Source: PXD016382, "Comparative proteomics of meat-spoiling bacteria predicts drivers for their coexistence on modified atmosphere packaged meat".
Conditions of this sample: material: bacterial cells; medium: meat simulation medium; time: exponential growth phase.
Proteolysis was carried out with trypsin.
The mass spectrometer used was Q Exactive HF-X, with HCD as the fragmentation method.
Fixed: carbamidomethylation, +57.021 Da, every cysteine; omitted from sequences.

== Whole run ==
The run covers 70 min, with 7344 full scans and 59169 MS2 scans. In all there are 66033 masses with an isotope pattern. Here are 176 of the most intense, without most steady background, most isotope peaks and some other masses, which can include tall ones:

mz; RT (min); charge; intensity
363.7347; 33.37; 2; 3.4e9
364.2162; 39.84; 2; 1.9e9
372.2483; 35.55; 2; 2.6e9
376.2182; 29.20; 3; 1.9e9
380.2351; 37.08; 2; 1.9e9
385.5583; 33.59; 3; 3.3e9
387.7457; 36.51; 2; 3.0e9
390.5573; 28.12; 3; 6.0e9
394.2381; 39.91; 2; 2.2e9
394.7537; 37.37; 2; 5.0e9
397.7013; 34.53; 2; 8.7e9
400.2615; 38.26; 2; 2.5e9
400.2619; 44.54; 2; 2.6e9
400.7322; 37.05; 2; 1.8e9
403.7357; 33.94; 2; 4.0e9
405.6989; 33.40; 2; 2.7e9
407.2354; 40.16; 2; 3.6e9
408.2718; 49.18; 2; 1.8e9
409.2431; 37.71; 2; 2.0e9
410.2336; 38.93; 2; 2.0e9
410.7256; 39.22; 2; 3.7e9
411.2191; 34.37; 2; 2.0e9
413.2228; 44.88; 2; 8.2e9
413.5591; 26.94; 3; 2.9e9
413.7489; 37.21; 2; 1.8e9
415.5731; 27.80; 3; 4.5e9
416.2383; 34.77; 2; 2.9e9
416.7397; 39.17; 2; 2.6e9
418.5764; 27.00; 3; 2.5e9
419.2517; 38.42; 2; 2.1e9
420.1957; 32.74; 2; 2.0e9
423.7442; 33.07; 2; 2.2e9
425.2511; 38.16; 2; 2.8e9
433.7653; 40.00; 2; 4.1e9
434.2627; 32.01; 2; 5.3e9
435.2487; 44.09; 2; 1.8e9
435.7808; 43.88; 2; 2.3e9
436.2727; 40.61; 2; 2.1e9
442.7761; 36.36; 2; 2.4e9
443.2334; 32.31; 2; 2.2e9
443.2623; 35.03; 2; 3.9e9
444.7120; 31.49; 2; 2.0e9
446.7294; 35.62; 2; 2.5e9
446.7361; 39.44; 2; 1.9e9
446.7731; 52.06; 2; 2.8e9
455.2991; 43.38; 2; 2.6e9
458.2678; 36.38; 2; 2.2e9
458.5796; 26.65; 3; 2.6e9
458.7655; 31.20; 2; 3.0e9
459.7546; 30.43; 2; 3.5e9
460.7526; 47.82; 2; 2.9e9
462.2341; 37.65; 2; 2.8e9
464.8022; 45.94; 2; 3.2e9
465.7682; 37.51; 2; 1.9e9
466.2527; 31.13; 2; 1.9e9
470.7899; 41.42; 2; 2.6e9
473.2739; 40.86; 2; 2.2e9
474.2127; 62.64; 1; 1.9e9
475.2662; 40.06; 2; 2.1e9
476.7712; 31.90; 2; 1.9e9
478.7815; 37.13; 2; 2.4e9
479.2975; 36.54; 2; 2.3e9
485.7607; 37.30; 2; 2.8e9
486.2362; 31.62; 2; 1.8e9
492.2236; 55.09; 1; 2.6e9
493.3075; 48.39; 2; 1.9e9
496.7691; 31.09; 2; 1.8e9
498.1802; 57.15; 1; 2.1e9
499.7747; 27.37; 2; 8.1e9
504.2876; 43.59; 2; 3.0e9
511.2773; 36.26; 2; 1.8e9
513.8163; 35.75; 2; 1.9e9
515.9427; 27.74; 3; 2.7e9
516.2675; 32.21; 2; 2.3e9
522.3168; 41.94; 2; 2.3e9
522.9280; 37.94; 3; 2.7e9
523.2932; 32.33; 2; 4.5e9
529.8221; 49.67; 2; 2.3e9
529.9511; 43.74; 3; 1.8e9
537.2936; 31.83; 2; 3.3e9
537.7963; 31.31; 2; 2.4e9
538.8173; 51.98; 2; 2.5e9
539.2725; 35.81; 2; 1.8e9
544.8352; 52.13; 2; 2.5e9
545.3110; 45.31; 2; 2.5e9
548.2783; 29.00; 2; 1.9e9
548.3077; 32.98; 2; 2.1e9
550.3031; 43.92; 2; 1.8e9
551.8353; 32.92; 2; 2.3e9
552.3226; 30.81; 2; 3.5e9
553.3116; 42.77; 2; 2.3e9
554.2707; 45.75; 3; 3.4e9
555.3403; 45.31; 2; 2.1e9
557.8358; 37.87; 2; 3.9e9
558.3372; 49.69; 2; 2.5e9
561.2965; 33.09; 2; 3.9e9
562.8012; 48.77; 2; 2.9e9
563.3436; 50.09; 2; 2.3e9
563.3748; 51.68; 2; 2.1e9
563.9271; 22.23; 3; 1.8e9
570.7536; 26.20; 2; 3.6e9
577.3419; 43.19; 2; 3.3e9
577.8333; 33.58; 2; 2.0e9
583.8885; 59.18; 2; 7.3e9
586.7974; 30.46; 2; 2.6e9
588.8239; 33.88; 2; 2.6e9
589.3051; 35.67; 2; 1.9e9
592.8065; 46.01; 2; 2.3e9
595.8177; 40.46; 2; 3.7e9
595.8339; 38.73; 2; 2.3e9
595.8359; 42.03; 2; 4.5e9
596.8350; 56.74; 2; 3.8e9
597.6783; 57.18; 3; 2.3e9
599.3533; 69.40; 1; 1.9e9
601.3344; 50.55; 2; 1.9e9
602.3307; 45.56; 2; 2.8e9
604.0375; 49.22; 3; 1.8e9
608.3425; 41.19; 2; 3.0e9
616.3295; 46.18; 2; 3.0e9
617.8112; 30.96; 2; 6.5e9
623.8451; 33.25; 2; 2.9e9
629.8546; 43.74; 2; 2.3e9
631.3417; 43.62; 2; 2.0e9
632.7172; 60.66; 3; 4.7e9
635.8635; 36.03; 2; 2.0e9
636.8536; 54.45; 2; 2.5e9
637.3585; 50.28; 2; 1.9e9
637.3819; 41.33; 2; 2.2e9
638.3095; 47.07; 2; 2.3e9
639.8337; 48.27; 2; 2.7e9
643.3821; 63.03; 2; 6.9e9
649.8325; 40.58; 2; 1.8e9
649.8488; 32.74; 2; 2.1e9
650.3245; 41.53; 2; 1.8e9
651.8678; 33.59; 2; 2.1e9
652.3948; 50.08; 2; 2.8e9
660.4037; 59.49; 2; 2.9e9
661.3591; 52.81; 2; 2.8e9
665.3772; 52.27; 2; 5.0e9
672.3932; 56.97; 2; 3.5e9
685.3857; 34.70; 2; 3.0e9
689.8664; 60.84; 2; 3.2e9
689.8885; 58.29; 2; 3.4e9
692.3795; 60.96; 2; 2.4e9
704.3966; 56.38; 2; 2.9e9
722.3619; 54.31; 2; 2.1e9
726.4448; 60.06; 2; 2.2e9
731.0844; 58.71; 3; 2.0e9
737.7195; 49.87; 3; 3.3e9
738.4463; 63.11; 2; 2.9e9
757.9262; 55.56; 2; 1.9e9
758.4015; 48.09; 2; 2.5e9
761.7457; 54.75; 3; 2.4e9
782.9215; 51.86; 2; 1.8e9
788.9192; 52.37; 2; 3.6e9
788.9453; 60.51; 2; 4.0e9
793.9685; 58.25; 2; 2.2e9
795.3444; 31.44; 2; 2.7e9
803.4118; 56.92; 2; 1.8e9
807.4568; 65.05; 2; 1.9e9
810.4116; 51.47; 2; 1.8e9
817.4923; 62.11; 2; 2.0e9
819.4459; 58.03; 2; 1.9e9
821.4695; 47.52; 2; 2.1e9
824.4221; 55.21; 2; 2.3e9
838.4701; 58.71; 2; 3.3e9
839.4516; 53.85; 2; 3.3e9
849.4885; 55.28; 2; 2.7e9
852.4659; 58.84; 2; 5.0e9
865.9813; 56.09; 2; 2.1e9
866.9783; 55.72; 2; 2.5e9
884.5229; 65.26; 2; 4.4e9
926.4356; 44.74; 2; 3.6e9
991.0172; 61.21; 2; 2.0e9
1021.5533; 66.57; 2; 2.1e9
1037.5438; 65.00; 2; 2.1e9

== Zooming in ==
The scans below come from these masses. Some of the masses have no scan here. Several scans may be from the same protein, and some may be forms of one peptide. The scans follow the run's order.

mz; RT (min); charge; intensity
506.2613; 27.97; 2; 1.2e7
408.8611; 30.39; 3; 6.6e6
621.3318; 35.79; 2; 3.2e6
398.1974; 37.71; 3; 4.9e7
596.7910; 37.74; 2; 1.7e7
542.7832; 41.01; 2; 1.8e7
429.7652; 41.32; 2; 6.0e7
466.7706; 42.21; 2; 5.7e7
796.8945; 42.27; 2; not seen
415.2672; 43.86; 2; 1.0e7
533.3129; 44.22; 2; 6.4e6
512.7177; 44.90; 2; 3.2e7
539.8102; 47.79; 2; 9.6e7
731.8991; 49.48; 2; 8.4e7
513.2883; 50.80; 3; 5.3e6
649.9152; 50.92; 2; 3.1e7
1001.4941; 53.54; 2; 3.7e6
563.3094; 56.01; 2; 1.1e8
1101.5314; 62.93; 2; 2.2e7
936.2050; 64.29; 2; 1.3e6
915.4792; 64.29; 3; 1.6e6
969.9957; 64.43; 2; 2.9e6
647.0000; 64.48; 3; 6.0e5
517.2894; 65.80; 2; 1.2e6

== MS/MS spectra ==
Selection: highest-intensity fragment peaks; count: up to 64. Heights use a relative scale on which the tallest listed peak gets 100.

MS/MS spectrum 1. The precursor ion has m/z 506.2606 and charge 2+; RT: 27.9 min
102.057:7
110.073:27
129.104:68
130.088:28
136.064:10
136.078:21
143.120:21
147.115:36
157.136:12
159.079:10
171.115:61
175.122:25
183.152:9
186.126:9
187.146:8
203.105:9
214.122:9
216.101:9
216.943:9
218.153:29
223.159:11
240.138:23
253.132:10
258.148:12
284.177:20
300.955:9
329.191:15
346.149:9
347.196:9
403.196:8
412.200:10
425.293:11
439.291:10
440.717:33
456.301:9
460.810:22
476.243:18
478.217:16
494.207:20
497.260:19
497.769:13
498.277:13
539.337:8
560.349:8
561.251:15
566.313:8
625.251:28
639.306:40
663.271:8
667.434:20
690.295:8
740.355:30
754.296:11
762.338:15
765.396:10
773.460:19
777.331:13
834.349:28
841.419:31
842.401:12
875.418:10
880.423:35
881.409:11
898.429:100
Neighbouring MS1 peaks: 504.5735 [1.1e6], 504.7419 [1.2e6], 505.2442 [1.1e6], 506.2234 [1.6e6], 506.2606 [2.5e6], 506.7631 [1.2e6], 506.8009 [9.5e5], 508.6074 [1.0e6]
Assignments: y1 at 147.115; y2 at 218.153; y3 at 347.196; y4 at 476.243; y5 at 639.306; y6 at 740.355; y8 at 898.429; b2 at 171.115; y1-H2O at 129.104; y1-NH3 at 130.088; y3-H2O at 329.191; y7-H2O++ at 412.200; y8-H2O at 880.423; y8-NH3 at 881.409; y8-H2O++ at 440.717; a2 at 143.120; p-H2O++ at 497.260; immonium E at 102.057; immonium Y at 136.078
Ranked matches:
1. IGTTYEEAK: 99%
Further peaks fit a co-eluting peptide: IGSEMGM(ox)DR (2+), giving y1 at 175.122; b3 at 258.148; y4 at 494.207; y5 at 625.251; y6 at 754.296

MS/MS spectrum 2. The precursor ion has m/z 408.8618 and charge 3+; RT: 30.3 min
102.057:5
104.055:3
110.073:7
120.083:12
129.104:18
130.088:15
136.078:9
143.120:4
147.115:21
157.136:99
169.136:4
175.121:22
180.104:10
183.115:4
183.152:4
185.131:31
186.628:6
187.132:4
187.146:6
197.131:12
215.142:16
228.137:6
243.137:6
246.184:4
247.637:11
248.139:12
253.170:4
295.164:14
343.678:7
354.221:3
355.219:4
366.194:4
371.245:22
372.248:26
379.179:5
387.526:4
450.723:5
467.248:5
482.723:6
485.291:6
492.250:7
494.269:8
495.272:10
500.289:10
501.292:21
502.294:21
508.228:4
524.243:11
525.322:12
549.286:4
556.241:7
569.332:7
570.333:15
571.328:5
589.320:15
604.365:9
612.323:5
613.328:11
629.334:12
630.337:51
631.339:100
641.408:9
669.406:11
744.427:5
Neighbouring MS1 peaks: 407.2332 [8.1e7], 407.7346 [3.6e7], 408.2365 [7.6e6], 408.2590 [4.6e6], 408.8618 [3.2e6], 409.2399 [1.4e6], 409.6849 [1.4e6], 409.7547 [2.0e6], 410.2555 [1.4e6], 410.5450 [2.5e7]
Assignments: y1 at 175.121; y5 at 549.286; y6++ at 343.678; y8++ at 482.723; y9++ at 556.241; y5-CH4SO at 485.291; y8-CH4SO++ at 450.723; y9-CH4SO++ at 524.243; b2-CH4SO at 197.131; p-CH4SO+++ at 387.526; immonium M at 104.055; immonium H at 110.073; immonium Y at 136.078
Ranked matches:
1. LM(ox)YDHGM(ox)IGR: 90%

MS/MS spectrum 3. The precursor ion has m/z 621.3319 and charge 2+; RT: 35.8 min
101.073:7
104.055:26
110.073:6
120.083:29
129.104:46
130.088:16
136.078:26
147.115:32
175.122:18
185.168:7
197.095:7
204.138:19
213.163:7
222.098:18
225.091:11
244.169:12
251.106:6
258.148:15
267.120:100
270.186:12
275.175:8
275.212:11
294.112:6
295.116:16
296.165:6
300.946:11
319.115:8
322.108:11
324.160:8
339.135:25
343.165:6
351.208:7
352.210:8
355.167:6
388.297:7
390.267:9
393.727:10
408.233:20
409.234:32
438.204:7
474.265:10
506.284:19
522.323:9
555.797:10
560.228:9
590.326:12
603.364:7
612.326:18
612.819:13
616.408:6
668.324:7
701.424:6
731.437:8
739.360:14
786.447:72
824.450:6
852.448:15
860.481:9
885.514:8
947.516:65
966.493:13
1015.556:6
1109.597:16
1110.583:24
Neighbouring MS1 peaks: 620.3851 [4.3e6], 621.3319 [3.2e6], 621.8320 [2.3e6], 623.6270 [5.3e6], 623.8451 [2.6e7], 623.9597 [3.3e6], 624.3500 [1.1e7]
Assignments: y1 at 147.115; y2 at 275.175; b5 at 668.324; b6 at 739.360; b7 at 852.448; b8 at 966.493; y1-H2O at 129.104; y1-NH3 at 130.088; y2-NH3 at 258.148; a7 at 824.450; p-NH3++ at 612.326; immonium Q at 101.073; immonium F at 120.083; immonium Y at 136.078
Ranked matches:
1. RSYFNALNQK via the M+1 peak: 85%

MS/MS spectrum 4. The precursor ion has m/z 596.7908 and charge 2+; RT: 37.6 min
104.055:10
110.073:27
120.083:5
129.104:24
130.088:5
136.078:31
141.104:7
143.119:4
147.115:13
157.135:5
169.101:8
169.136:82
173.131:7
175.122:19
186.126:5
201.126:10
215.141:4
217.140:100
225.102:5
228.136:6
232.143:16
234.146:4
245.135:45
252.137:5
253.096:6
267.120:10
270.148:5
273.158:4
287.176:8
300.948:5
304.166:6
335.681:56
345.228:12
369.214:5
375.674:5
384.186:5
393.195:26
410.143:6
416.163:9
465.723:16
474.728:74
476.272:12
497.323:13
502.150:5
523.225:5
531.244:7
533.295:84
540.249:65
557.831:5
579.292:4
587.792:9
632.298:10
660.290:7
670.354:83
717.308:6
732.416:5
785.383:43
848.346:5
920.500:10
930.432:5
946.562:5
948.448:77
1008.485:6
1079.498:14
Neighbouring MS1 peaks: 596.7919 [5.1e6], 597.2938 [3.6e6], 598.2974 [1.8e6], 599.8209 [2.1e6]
Assignments: y1 at 175.122; y2 at 232.143; y3 at 345.228; y4 at 476.272; y5 at 533.295; y6 at 670.354; y6++ at 335.681; y7 at 785.383; y7++ at 393.195; y8 at 948.448; y8++ at 474.728; y9 at 1079.498; y9++ at 540.249; b2 at 245.135; b4 at 523.225; b5 at 660.290; b6 at 717.308; b7 at 848.346; y7-H2O++ at 384.186; y8-H2O at 930.432; y8-H2O++ at 465.723; y9-H2O++ at 531.244; a2 at 217.140; a5 at 632.298; p-H2O++ at 587.792; int DH-CO at 225.102; int DH at 253.096; int MYD at 410.143; int YDH at 416.163; immonium M at 104.055; immonium H at 110.073; immonium Y at 136.078
Ranked matches:
1. LMYDHGMIGR: 99%

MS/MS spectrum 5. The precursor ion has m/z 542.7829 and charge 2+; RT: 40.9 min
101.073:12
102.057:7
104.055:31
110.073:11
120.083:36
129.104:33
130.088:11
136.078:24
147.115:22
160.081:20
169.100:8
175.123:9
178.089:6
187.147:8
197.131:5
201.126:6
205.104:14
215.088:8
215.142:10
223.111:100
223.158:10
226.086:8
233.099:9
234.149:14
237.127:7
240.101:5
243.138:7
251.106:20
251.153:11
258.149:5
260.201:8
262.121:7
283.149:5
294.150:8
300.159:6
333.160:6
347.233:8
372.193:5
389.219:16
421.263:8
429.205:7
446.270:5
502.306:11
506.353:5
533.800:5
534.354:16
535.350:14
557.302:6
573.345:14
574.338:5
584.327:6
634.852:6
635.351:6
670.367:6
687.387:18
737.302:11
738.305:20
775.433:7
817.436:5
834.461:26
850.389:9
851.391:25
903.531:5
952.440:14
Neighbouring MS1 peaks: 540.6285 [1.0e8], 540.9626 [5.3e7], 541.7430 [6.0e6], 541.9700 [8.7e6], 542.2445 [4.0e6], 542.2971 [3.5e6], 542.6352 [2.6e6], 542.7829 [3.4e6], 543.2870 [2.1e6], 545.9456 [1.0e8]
Assignments: y1 at 147.115; y3 at 389.219; y4 at 502.306; y5 at 573.345; y6 at 687.387; y7 at 834.461; b2 at 251.106; y1-H2O at 129.104; y1-NH3 at 130.088; y2-NH3 at 258.149; y3-NH3 at 372.193; y6-NH3 at 670.367; y7-NH3 at 817.436; b2-H2O at 233.099; a2 at 223.111; int FNA at 333.160; immonium Q at 101.073; immonium F at 120.083; immonium Y at 136.078
Ranked matches:
1. SYFNALNQK: 99%

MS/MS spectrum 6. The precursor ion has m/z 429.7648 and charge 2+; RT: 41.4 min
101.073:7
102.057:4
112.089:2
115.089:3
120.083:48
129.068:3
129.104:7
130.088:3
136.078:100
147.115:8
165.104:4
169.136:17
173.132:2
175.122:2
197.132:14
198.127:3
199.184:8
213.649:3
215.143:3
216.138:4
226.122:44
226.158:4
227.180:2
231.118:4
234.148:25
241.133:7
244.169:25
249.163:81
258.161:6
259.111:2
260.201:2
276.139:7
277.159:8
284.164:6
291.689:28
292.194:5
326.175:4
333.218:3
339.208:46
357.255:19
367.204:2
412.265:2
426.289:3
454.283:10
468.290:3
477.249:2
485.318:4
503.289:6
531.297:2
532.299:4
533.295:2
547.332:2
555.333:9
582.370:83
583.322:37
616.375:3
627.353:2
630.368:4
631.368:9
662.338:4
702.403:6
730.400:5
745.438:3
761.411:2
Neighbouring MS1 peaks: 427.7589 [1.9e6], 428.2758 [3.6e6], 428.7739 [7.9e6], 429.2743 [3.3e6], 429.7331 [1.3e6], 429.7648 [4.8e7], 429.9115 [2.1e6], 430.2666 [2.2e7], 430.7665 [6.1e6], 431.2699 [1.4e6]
Assignments: y1 at 147.115; y2 at 244.169; y3 at 357.255; y4 at 485.318; y5 at 582.370; y5++ at 291.689; y6 at 745.438; b2 at 277.159; y1-H2O at 129.104; y1-NH3 at 130.088; y2-H2O at 226.158; y4-NH3 at 468.290; a2 at 249.163; int PQ-CO at 198.127; int PQ at 226.122; int PQL at 339.208; immonium Q at 101.073; immonium Y at 136.078
Ranked matches:
1. LYPQLPK: 99%

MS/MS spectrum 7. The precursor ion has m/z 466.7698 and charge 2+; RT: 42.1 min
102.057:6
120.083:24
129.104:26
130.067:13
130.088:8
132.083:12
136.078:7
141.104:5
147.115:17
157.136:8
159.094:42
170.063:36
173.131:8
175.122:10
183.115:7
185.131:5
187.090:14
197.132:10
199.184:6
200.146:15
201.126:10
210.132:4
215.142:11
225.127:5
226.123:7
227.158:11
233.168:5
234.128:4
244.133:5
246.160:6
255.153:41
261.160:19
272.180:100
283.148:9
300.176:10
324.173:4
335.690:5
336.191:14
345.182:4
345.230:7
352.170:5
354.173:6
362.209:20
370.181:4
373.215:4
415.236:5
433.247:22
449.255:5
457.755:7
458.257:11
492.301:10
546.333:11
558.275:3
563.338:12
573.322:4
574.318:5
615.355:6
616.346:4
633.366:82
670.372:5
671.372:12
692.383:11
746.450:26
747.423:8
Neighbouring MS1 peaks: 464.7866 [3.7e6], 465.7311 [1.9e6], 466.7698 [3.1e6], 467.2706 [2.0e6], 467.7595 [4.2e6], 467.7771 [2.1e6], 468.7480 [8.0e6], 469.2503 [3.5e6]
Assignments: y1 at 147.115; y2 at 261.160; y3 at 362.209; y4 at 433.247; y5 at 546.333; y6 at 633.366; y7 at 746.450; b2 at 300.176; y1-H2O at 129.104; y1-NH3 at 130.088; y2-NH3 at 244.133; y3-NH3 at 345.182; y4-H2O at 415.236; y6-H2O at 615.355; a2 at 272.180; p-NH3++ at 458.257; int IA-CO at 157.136; int IS-CO at 173.131; int IS-H2O at 183.115; int IA at 185.131; int IS at 201.126; int SIAT at 373.215; immonium W at 159.094
Ranked matches:
1. WISIATNK: 99%

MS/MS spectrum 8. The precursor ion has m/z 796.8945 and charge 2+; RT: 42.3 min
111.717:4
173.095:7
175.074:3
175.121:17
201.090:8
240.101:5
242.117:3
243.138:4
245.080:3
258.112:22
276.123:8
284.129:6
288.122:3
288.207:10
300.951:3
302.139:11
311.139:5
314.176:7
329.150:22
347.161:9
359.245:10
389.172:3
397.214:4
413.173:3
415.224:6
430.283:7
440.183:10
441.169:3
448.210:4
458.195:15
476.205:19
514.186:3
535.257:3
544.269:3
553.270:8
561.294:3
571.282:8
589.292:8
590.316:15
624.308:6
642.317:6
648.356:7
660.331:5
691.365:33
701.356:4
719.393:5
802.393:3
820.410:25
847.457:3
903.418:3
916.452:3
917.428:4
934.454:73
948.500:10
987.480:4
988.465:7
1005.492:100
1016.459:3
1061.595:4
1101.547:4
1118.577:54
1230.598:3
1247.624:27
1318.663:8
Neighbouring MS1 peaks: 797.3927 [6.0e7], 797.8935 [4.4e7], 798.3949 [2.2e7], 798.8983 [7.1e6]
Assignments: y1 at 175.121; y5 at 648.356; y6 at 719.393; y7 at 847.457; y8 at 948.500; y9 at 1061.595; b2 at 245.080; b5-H2O at 514.186
Ranked matches:
1. DEESAITQAPYNVR: 90%
Further peaks fit a co-eluting peptide: SSTAELANETCAAIR (2+), giving b2 at 175.074; b3 at 276.123; y2 at 288.207; b4 at 347.161; y3 at 359.245; y4 at 430.283; b5 at 476.205; b6 at 589.292; y5 at 590.316; b7 at 660.331; y6 at 691.365; y7 at 820.410; b9 at 903.418; y8 at 934.454; y9 at 1005.492; y10 at 1118.577; y11 at 1247.624; y12 at 1318.663

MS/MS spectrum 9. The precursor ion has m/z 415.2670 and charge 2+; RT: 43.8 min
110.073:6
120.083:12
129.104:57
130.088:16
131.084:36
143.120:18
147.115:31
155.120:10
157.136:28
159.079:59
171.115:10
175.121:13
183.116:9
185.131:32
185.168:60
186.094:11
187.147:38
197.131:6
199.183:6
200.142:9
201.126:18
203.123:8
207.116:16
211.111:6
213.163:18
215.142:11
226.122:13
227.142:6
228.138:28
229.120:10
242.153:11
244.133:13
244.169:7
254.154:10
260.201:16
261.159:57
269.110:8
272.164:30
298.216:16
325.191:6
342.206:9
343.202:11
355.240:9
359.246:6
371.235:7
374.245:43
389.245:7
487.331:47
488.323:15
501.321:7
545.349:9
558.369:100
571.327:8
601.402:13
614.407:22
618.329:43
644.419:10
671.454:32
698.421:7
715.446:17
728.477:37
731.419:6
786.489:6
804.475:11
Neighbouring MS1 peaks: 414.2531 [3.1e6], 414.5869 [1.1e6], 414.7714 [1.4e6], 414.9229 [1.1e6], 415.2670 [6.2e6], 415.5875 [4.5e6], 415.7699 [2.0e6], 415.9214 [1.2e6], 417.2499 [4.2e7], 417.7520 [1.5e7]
Assignments: y1 at 147.115; y2 at 261.159; y3 at 374.245; y4 at 487.331; y4++ at 244.169; y5 at 558.369; y6 at 671.454; y7 at 728.477; b2 at 159.079; b3 at 272.164; b4 at 343.202; y1-H2O at 129.104; y1-NH3 at 130.088; y2-NH3 at 244.133; b3-H2O at 254.154; b4-H2O at 325.191; a2 at 131.084; int GL-CO at 143.120; int LA-CO at 157.136; int GL at 171.115; int LA at 185.131; int LN-CO at 200.142; int LN at 228.138; int GLA at 242.153; int LAL at 298.216; int GLAL at 355.240
Ranked matches:
1. TGLALLNK: 99%

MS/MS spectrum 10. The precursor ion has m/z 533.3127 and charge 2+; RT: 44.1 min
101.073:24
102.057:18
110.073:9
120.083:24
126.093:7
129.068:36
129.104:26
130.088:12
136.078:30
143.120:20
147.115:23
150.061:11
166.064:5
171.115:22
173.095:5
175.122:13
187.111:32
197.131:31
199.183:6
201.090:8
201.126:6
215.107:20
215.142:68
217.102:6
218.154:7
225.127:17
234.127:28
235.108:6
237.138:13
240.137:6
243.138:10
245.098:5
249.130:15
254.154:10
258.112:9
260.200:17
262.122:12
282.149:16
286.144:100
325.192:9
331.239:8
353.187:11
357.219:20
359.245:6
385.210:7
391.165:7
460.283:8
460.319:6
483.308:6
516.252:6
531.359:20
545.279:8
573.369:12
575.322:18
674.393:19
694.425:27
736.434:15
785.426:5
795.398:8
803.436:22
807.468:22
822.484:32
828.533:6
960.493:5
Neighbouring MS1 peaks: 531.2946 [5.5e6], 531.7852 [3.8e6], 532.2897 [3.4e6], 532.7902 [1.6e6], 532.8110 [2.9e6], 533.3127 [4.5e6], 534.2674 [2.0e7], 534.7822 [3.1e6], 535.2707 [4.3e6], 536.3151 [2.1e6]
Assignments: y1 at 147.115; y2 at 260.200; y4 at 460.319; y5 at 531.359; y6 at 694.425; y8 at 822.484; b2 at 243.138; y1-H2O at 129.104; y1-NH3 at 130.088; b2-H2O at 225.127; b3-H2O at 282.149; b4-H2O at 353.187; b5-H2O at 516.252; a1 at 102.057; a2 at 215.142; immonium Y at 136.078
Ranked matches:
1. EIGAYATVLK via the M+1 peak: 99%

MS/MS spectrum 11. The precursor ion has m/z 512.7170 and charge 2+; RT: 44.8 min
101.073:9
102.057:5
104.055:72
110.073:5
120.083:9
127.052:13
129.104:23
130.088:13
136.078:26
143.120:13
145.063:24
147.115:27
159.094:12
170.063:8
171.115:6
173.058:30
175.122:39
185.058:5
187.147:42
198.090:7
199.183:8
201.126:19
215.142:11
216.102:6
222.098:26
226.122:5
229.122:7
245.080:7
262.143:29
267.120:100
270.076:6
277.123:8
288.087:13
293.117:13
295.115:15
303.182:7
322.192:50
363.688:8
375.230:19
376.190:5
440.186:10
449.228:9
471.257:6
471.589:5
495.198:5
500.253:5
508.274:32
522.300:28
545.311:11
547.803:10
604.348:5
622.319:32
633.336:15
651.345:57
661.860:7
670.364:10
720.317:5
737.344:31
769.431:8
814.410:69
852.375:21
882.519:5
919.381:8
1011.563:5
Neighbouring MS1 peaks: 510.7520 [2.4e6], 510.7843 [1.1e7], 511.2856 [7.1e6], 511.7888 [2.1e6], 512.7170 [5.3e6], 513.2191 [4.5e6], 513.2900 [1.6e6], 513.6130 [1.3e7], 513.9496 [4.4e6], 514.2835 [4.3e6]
Assignments: y1 at 175.122; y2 at 322.192; y3 at 508.274; y4 at 622.319; y5 at 737.344; y6 at 852.375; b2 at 173.058; b3 at 288.087; y5-NH3 at 720.317; b3-H2O at 270.076; a2 at 145.063; immonium F at 120.083; immonium W at 159.094
Ranked matches:
1. DGDDNWFR: 99%
Further peaks fit a co-eluting peptide: VADEIEIVGIHDTK (3+), giving y1 at 147.115; b2 at 171.115; y4 at 500.253; y6 at 670.364; y7 at 769.431; y8 at 882.519; y9 at 1011.563

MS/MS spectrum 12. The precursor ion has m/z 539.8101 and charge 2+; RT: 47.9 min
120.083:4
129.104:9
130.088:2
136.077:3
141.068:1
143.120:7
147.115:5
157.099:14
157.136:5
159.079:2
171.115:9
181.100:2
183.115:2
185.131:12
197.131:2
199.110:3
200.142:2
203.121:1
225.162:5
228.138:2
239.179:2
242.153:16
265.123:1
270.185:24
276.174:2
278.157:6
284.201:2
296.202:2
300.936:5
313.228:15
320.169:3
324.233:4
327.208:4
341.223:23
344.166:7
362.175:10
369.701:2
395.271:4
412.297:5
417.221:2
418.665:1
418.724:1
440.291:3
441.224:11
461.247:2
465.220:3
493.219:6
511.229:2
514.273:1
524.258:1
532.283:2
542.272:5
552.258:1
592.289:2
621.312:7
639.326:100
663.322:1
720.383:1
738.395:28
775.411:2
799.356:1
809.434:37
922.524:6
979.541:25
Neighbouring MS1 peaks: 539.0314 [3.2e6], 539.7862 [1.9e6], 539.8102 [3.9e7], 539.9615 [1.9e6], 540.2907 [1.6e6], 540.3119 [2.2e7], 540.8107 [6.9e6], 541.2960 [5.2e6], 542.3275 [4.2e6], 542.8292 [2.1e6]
Assignments: y1 at 147.115; y2 at 278.157; y3 at 441.224; y4 at 542.272; y5 at 639.326; y5++ at 320.169; y6 at 738.395; y6++ at 369.701; y7 at 809.434; y8 at 922.524; y9 at 979.541; b2 at 157.099; b3 at 270.185; b4 at 341.223; b5 at 440.291; y1-NH3 at 130.088; y4-H2O at 524.258; y5-H2O at 621.312; y6-H2O at 720.383; a2 at 129.104; a4 at 313.228; a5 at 412.297; int GL-CO at 143.120; int LA-CO at 157.136; int GL at 171.115; int PT-H2O at 181.100; int LA at 185.131; int VP at 197.131; int PT at 199.110; int GLA at 242.153; int TY at 265.123; int LAV at 284.201; int PTY-H2O at 344.166; int PTY at 362.175; int VPTY at 461.247; int PTYM at 493.219; immonium Y at 136.077
Ranked matches:
1. VGLAVPTYMK: 99%

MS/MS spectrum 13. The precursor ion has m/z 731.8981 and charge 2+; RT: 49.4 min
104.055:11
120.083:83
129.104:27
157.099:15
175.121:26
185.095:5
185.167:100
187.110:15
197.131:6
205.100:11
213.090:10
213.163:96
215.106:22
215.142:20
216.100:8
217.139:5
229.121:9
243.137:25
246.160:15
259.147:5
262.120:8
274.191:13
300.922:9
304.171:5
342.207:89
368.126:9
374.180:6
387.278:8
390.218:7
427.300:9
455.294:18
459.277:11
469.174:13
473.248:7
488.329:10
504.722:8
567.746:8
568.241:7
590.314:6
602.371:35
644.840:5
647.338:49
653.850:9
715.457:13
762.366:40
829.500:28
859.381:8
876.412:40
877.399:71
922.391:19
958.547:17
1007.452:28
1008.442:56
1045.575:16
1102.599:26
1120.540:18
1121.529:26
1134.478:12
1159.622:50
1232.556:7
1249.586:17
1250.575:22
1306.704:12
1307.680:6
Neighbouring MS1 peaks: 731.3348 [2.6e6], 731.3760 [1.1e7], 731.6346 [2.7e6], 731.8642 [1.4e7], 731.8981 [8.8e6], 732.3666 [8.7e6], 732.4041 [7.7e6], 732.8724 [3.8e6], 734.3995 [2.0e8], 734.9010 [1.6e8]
Assignments: y1 at 175.121; y2 at 274.191; y3 at 387.278; y4 at 488.329; y5 at 602.371; y6 at 715.457; y7 at 829.500; y8 at 958.547; y9 at 1045.575; y10 at 1102.599; y11 at 1159.622; y12 at 1306.704; y12++ at 653.850; b2 at 157.099; b3 at 304.171; y12-H2O++ at 644.840; a2 at 129.104; int FGG at 262.120; immonium F at 120.083
Ranked matches:
1. GVFGGSENINTIVR: 99%

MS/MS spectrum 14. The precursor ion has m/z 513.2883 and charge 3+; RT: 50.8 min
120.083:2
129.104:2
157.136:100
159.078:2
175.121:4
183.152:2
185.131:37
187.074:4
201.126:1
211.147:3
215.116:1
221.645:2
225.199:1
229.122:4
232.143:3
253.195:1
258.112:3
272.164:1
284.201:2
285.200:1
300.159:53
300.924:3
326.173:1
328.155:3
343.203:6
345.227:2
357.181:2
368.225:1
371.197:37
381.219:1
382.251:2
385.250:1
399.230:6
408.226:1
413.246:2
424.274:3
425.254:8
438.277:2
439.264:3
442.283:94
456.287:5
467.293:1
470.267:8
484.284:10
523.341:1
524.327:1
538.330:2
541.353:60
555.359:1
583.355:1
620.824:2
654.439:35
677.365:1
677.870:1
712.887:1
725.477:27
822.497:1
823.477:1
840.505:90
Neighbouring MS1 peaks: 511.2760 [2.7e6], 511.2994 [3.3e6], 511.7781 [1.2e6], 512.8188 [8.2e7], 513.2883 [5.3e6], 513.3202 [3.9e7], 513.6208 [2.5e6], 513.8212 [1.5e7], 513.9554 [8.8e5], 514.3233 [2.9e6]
Assignments: y3 at 408.226; y7++ at 425.254; y10++ at 620.824; y11++ at 677.365; y12++ at 712.887; b2 at 185.131; y1-H2O at 129.104; a2 at 157.136; int DKV at 343.203; immonium F at 120.083; y11++ iso1 at 677.870
Ranked matches:
1. IAIFDEDKVVFNK: 90%
Further peaks fit a co-eluting peptide: AIDALVPIGR (2+), giving y1 at 175.121; y2 at 232.143; b3 at 300.159; y3 at 345.227; b4 at 371.197; y4 at 442.283; b5 at 484.284; y5 at 541.353; b6 at 583.355; y6 at 654.439; y7 at 725.477; y8 at 840.505

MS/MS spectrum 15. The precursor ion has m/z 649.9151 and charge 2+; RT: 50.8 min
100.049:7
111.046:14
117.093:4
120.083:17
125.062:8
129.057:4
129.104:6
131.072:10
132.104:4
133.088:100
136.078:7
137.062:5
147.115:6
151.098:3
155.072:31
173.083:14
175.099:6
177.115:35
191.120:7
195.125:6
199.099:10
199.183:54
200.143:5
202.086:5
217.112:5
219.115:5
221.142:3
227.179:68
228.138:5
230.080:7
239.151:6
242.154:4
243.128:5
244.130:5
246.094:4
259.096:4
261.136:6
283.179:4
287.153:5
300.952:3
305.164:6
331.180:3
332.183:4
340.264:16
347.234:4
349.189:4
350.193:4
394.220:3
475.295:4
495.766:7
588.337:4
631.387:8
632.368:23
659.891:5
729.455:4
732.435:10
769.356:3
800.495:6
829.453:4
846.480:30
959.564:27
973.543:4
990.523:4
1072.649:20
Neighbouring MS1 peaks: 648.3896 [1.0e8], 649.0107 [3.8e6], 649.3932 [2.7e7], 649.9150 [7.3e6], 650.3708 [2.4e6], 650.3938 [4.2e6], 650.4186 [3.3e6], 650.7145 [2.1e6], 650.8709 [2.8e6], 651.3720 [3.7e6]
Assignments: y1 at 147.115; y3 at 347.234; y4 at 475.295; y6 at 631.387; y7 at 732.435; y8 at 846.480; y9 at 959.564; y10 at 1072.649; b2 at 227.179; b3 at 340.264; y1-H2O at 129.104; y8-NH3 at 829.453; a2 at 199.183
Ranked matches:
1. ILIINTGVQSIK: 99%

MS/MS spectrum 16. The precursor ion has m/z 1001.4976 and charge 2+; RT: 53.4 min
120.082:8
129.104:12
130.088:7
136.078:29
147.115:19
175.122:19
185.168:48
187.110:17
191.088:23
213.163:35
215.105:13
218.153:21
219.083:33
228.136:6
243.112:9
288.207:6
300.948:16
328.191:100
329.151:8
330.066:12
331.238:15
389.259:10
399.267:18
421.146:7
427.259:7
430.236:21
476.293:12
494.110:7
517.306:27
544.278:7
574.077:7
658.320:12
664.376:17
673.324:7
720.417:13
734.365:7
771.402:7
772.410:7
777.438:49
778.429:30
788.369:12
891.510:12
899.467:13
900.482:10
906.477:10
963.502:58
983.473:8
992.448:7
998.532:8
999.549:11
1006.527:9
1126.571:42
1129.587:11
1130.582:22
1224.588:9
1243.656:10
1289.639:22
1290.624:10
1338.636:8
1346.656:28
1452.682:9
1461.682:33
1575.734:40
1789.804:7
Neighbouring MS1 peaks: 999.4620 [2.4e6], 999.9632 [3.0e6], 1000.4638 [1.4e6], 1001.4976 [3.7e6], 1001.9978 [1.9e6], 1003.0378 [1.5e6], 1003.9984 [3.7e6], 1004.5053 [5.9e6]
Assignments: y1 at 175.122; y2 at 288.207; y3 at 389.259; y4 at 476.293; y6 at 720.417; y7 at 777.438; y8 at 906.477; y9 at 963.502; y10 at 1126.571; y11 at 1289.639; y12 at 1346.656; y13 at 1461.682; y14 at 1575.734; y14++ at 788.369; b2 at 213.163; b3 at 328.191; b4 at 427.259; a2 at 185.168; a4 at 399.267; int DV-CO at 187.110; int DV at 215.105; int DVN at 329.151; immonium F at 120.082; immonium Y at 136.078
Ranked matches:
1. VIDVNN(deam)GYYGEGPFSTIR: 98%

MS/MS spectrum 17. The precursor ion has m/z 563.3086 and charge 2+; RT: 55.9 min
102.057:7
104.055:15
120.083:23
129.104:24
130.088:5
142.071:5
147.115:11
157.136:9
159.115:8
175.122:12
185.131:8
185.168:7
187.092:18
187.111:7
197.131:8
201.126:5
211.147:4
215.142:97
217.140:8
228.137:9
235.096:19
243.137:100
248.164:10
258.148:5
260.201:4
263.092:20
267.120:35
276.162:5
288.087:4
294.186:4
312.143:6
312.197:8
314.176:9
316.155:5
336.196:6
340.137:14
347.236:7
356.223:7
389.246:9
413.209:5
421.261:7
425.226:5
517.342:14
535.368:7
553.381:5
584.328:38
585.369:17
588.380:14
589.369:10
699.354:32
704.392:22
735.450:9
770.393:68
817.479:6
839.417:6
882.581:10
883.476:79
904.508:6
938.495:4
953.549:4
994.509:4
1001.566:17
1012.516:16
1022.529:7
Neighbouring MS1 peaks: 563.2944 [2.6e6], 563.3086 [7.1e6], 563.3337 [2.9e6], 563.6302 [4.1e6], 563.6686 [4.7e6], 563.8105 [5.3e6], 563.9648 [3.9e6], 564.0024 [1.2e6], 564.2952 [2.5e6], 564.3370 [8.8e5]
Assignments: y1 at 175.122; y3 at 421.261; y4 at 584.328; y5 at 699.354; y6 at 770.393; y7 at 883.476; y8 at 1012.516; b2 at 243.137; b3 at 356.223; y8-H2O at 994.509; a2 at 215.142; int IA-CO at 157.136; int IA at 185.131; int EIA at 314.176; immonium E at 102.057; immonium F at 120.083
Ranked matches:
1. LEIADYFVR: 99%

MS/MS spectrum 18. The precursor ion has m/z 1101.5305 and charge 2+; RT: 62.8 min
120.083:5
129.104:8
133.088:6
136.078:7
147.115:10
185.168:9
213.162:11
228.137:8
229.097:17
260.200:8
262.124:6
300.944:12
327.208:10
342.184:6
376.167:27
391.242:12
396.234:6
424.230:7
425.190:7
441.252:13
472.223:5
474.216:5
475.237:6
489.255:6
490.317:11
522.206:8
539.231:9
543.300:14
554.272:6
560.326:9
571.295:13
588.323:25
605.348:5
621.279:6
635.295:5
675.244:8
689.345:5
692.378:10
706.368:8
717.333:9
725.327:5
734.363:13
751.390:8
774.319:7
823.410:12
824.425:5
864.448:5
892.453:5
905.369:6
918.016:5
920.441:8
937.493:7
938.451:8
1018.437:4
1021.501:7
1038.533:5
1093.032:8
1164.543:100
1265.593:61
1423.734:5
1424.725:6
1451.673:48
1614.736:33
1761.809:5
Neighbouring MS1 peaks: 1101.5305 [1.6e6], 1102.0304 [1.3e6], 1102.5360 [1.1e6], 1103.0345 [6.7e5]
Assignments: y1 at 147.115; y2 at 260.200; y3 at 391.242; y4 at 490.317; y5 at 605.348; y6 at 692.378; y7 at 823.410; y8 at 938.451; y10 at 1164.543; y11 at 1265.593; y12 at 1451.673; y13 at 1614.736; y14 at 1761.809; b2 at 213.162; b3 at 327.208; b4 at 441.252; b5 at 588.323; b6 at 751.390; b8 at 1038.533; y1-H2O at 129.104; y12-H2O++ at 717.333; b4-NH3 at 424.230; b5-NH3 at 571.295; b6-NH3 at 734.363; b7-NH3 at 920.441; b8-NH3 at 1021.501; a2 at 185.168; a5 at 560.326; p-NH3++ at 1093.032; int LN at 228.137; int NN at 229.097; int NF at 262.124; int LNN at 342.184; int NNF at 376.167; int NFY at 425.190; int LNNF at 489.255; int NNFY at 539.231; immonium F at 120.083; immonium Y at 136.078
Ranked matches:
1. VLNNFYWTPEDMSDVMLK: 99%

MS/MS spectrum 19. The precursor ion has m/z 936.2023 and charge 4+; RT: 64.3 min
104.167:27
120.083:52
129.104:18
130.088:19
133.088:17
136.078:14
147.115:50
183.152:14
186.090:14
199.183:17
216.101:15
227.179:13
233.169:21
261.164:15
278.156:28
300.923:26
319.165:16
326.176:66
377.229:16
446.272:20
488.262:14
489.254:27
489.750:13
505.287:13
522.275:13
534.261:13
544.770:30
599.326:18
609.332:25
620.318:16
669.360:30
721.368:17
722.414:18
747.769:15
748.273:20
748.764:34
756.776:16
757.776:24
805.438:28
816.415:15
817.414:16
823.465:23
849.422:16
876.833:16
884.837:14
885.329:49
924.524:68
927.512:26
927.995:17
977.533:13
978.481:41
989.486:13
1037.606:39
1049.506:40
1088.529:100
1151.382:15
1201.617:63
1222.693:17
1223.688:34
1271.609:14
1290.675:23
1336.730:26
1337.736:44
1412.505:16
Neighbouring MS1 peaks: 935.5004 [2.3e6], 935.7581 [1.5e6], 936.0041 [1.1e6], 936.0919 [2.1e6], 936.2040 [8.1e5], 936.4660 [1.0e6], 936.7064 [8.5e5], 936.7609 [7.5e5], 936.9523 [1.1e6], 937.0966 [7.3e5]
Assignments: nothing assigned
Ranked matches: unidentified

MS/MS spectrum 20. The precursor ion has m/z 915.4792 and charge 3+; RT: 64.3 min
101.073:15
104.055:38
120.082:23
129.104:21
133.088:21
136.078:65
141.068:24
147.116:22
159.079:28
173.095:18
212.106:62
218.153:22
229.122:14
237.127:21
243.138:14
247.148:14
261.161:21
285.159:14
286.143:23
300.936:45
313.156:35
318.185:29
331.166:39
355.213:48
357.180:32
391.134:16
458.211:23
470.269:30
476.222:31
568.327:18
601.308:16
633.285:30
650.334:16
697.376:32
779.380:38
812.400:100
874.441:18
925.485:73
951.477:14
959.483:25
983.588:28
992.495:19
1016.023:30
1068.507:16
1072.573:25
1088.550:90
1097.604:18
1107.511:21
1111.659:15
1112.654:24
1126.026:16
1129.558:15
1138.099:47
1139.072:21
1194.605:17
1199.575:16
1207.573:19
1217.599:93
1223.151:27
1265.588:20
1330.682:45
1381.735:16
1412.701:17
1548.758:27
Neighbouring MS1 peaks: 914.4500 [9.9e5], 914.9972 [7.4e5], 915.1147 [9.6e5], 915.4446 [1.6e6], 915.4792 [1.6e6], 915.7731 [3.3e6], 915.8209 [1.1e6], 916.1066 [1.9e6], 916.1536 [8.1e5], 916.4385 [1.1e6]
Assignments: y1 at 147.116; y2 at 261.161; y5 at 650.334; y6 at 779.380; y8 at 992.495; y9 at 1107.511; y16++ at 959.483; y17++ at 1016.023; y18++ at 1072.573; y19++ at 1138.099; y21++ at 1223.151; b4 at 357.180; b5 at 470.269; b6 at 601.308; b9 at 983.588; y1-H2O at 129.104; y19-NH3++ at 1129.558; b17-NH3++ at 925.485; a2 at 159.079; int DLG at 286.143; immonium Q at 101.073; immonium M at 104.055; immonium F at 120.082
Ranked matches:
1. ADLGLMLLRPELSDLN(deam)NVENQFNK: 95%

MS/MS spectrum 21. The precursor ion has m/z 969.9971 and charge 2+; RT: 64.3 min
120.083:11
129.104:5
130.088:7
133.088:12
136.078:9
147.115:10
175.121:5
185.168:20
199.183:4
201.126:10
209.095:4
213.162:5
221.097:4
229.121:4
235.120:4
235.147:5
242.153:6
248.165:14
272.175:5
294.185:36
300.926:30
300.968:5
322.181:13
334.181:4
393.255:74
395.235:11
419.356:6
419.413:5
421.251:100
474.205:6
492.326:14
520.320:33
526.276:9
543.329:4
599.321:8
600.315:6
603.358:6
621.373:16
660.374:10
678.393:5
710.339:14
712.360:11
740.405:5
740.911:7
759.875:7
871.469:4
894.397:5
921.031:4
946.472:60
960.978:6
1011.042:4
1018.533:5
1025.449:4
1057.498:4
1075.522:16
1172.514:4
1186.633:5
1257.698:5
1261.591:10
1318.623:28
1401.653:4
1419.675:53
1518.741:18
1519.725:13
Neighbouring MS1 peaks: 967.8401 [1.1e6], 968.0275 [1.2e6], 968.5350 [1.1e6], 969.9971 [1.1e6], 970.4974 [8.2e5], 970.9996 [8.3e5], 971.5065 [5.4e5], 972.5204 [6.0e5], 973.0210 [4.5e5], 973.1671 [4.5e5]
Assignments: y1 at 147.115; y2 at 248.165; y3 at 395.235; y4 at 526.276; y5 at 712.360; y7 at 946.472; y8 at 1075.522; y9 at 1261.591; y10 at 1318.623; y11 at 1419.675; y11++ at 710.339; y12 at 1518.741; y12++ at 759.875; b2 at 209.095; b3 at 322.181; b4 at 421.251; b5 at 520.320; b6 at 621.373; b7 at 678.393; y1-H2O at 129.104; y1-NH3 at 130.088; y11-H2O at 1401.653; b6-H2O at 603.358; a3 at 294.185; a4 at 393.255; a5 at 492.326; int IV-CO at 185.168; int VT at 201.126; int IV at 213.162; int PH at 235.120; int TGWE at 474.205; immonium F at 120.083
Ranked matches:
1. (pyro)-QPIVVTGWEPHWMFTK: 99%

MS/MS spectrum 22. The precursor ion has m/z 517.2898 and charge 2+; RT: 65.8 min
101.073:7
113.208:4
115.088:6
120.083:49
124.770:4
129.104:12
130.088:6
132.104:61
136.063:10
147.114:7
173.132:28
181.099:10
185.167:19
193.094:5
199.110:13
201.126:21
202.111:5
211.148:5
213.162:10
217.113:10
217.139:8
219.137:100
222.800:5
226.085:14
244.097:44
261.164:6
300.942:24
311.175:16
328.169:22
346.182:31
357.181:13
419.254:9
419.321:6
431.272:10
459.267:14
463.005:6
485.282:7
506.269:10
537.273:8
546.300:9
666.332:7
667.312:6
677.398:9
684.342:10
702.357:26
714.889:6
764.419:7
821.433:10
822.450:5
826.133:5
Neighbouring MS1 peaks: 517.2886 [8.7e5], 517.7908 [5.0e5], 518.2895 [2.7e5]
Assignments: y1 at 132.104; y2 at 219.137; y6 at 677.398; b2 at 244.097; b3 at 357.181; b6 at 702.357; y2-H2O at 201.126; b2-H2O at 226.085; b5-H2O at 537.273; b6-H2O at 684.342; int PT-H2O at 181.099; int PT at 199.110; int IP at 211.148; int FL at 261.164; int PTF-H2O at 328.169; int PTF at 346.182; int IPTF at 459.267; int PTFLS at 546.300; immonium F at 120.083
Ranked matches:
1. ENIPTFLSL: 80%

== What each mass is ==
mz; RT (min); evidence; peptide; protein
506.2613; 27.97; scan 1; IGTTYEEAK; buk
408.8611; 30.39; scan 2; LM(ox)YDHGM(ox)IGR; hemQ
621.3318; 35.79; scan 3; RSYFNALNQK via the M+1 peak; buk
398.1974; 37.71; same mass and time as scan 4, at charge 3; LMYDHGMIGR; hemQ
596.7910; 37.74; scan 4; LMYDHGMIGR; hemQ
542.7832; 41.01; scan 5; SYFNALNQK; buk
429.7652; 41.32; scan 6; LYPQLPK; hemQ
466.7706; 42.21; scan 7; WISIATNK; opuAC
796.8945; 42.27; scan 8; DEESAITQAPYNVR; Putative transcriptional regulator, Fnr family (A0A2X0QEI4)
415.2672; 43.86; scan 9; TGLALLNK; glnQ
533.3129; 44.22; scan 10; EIGAYATVLK via the M+1 peak; buk
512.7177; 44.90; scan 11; DGDDNWFR; hemQ
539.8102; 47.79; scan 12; VGLAVPTYMK; opuAC
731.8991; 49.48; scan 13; GVFGGSENINTIVR; opuAC
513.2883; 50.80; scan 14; IAIFDEDKVVFNK; buk
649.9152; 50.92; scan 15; ILIINTGVQSIK; buk
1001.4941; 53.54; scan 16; VIDVNN(deam)GYYGEGPFSTIR; buk
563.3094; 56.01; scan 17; LEIADYFVR; hemQ
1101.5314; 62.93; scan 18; VLNNFYWTPEDMSDVMLK; opuAC
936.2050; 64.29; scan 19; not assigned; -
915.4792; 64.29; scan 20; ADLGLMLLRPELSDLN(deam)NVENQFNK; hemQ
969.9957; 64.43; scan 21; (pyro)-QPIVVTGWEPHWMFTK; opuAC
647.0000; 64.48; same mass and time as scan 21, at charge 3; (pyro)-QPIVVTGWEPHWMFTK; opuAC
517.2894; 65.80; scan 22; ENIPTFLSL (uncertain); hemQ, if the peptide is right

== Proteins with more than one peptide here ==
- Scans 1, 3, 5, 10, 14, 15 and 16: 7 peptides of Probable butyrate kinase (buk, A0A2X0QIZ3). These scans cover residues 14-38, 161-170, 180-188, 208-225 and 294-303 of its 373 residues.
- Scans 2, 4, 6, 11, 17 and 20: 5 peptides of Coproheme decarboxylase (hemQ, A0A1D2LJE6). These scans cover residues 68-100, 130-136, 150-157 and 166-175 of its 247 residues. Scan 22 may belong here too.
- Scans 7, 12, 13, 18 and 21: 5 peptides of Glycine/betaine ABC transporter (opuAC, A0A1D2K3G7). These scans cover residues 89-104, 115-128, 141-158, 234-241 and 277-286 of its 297 residues.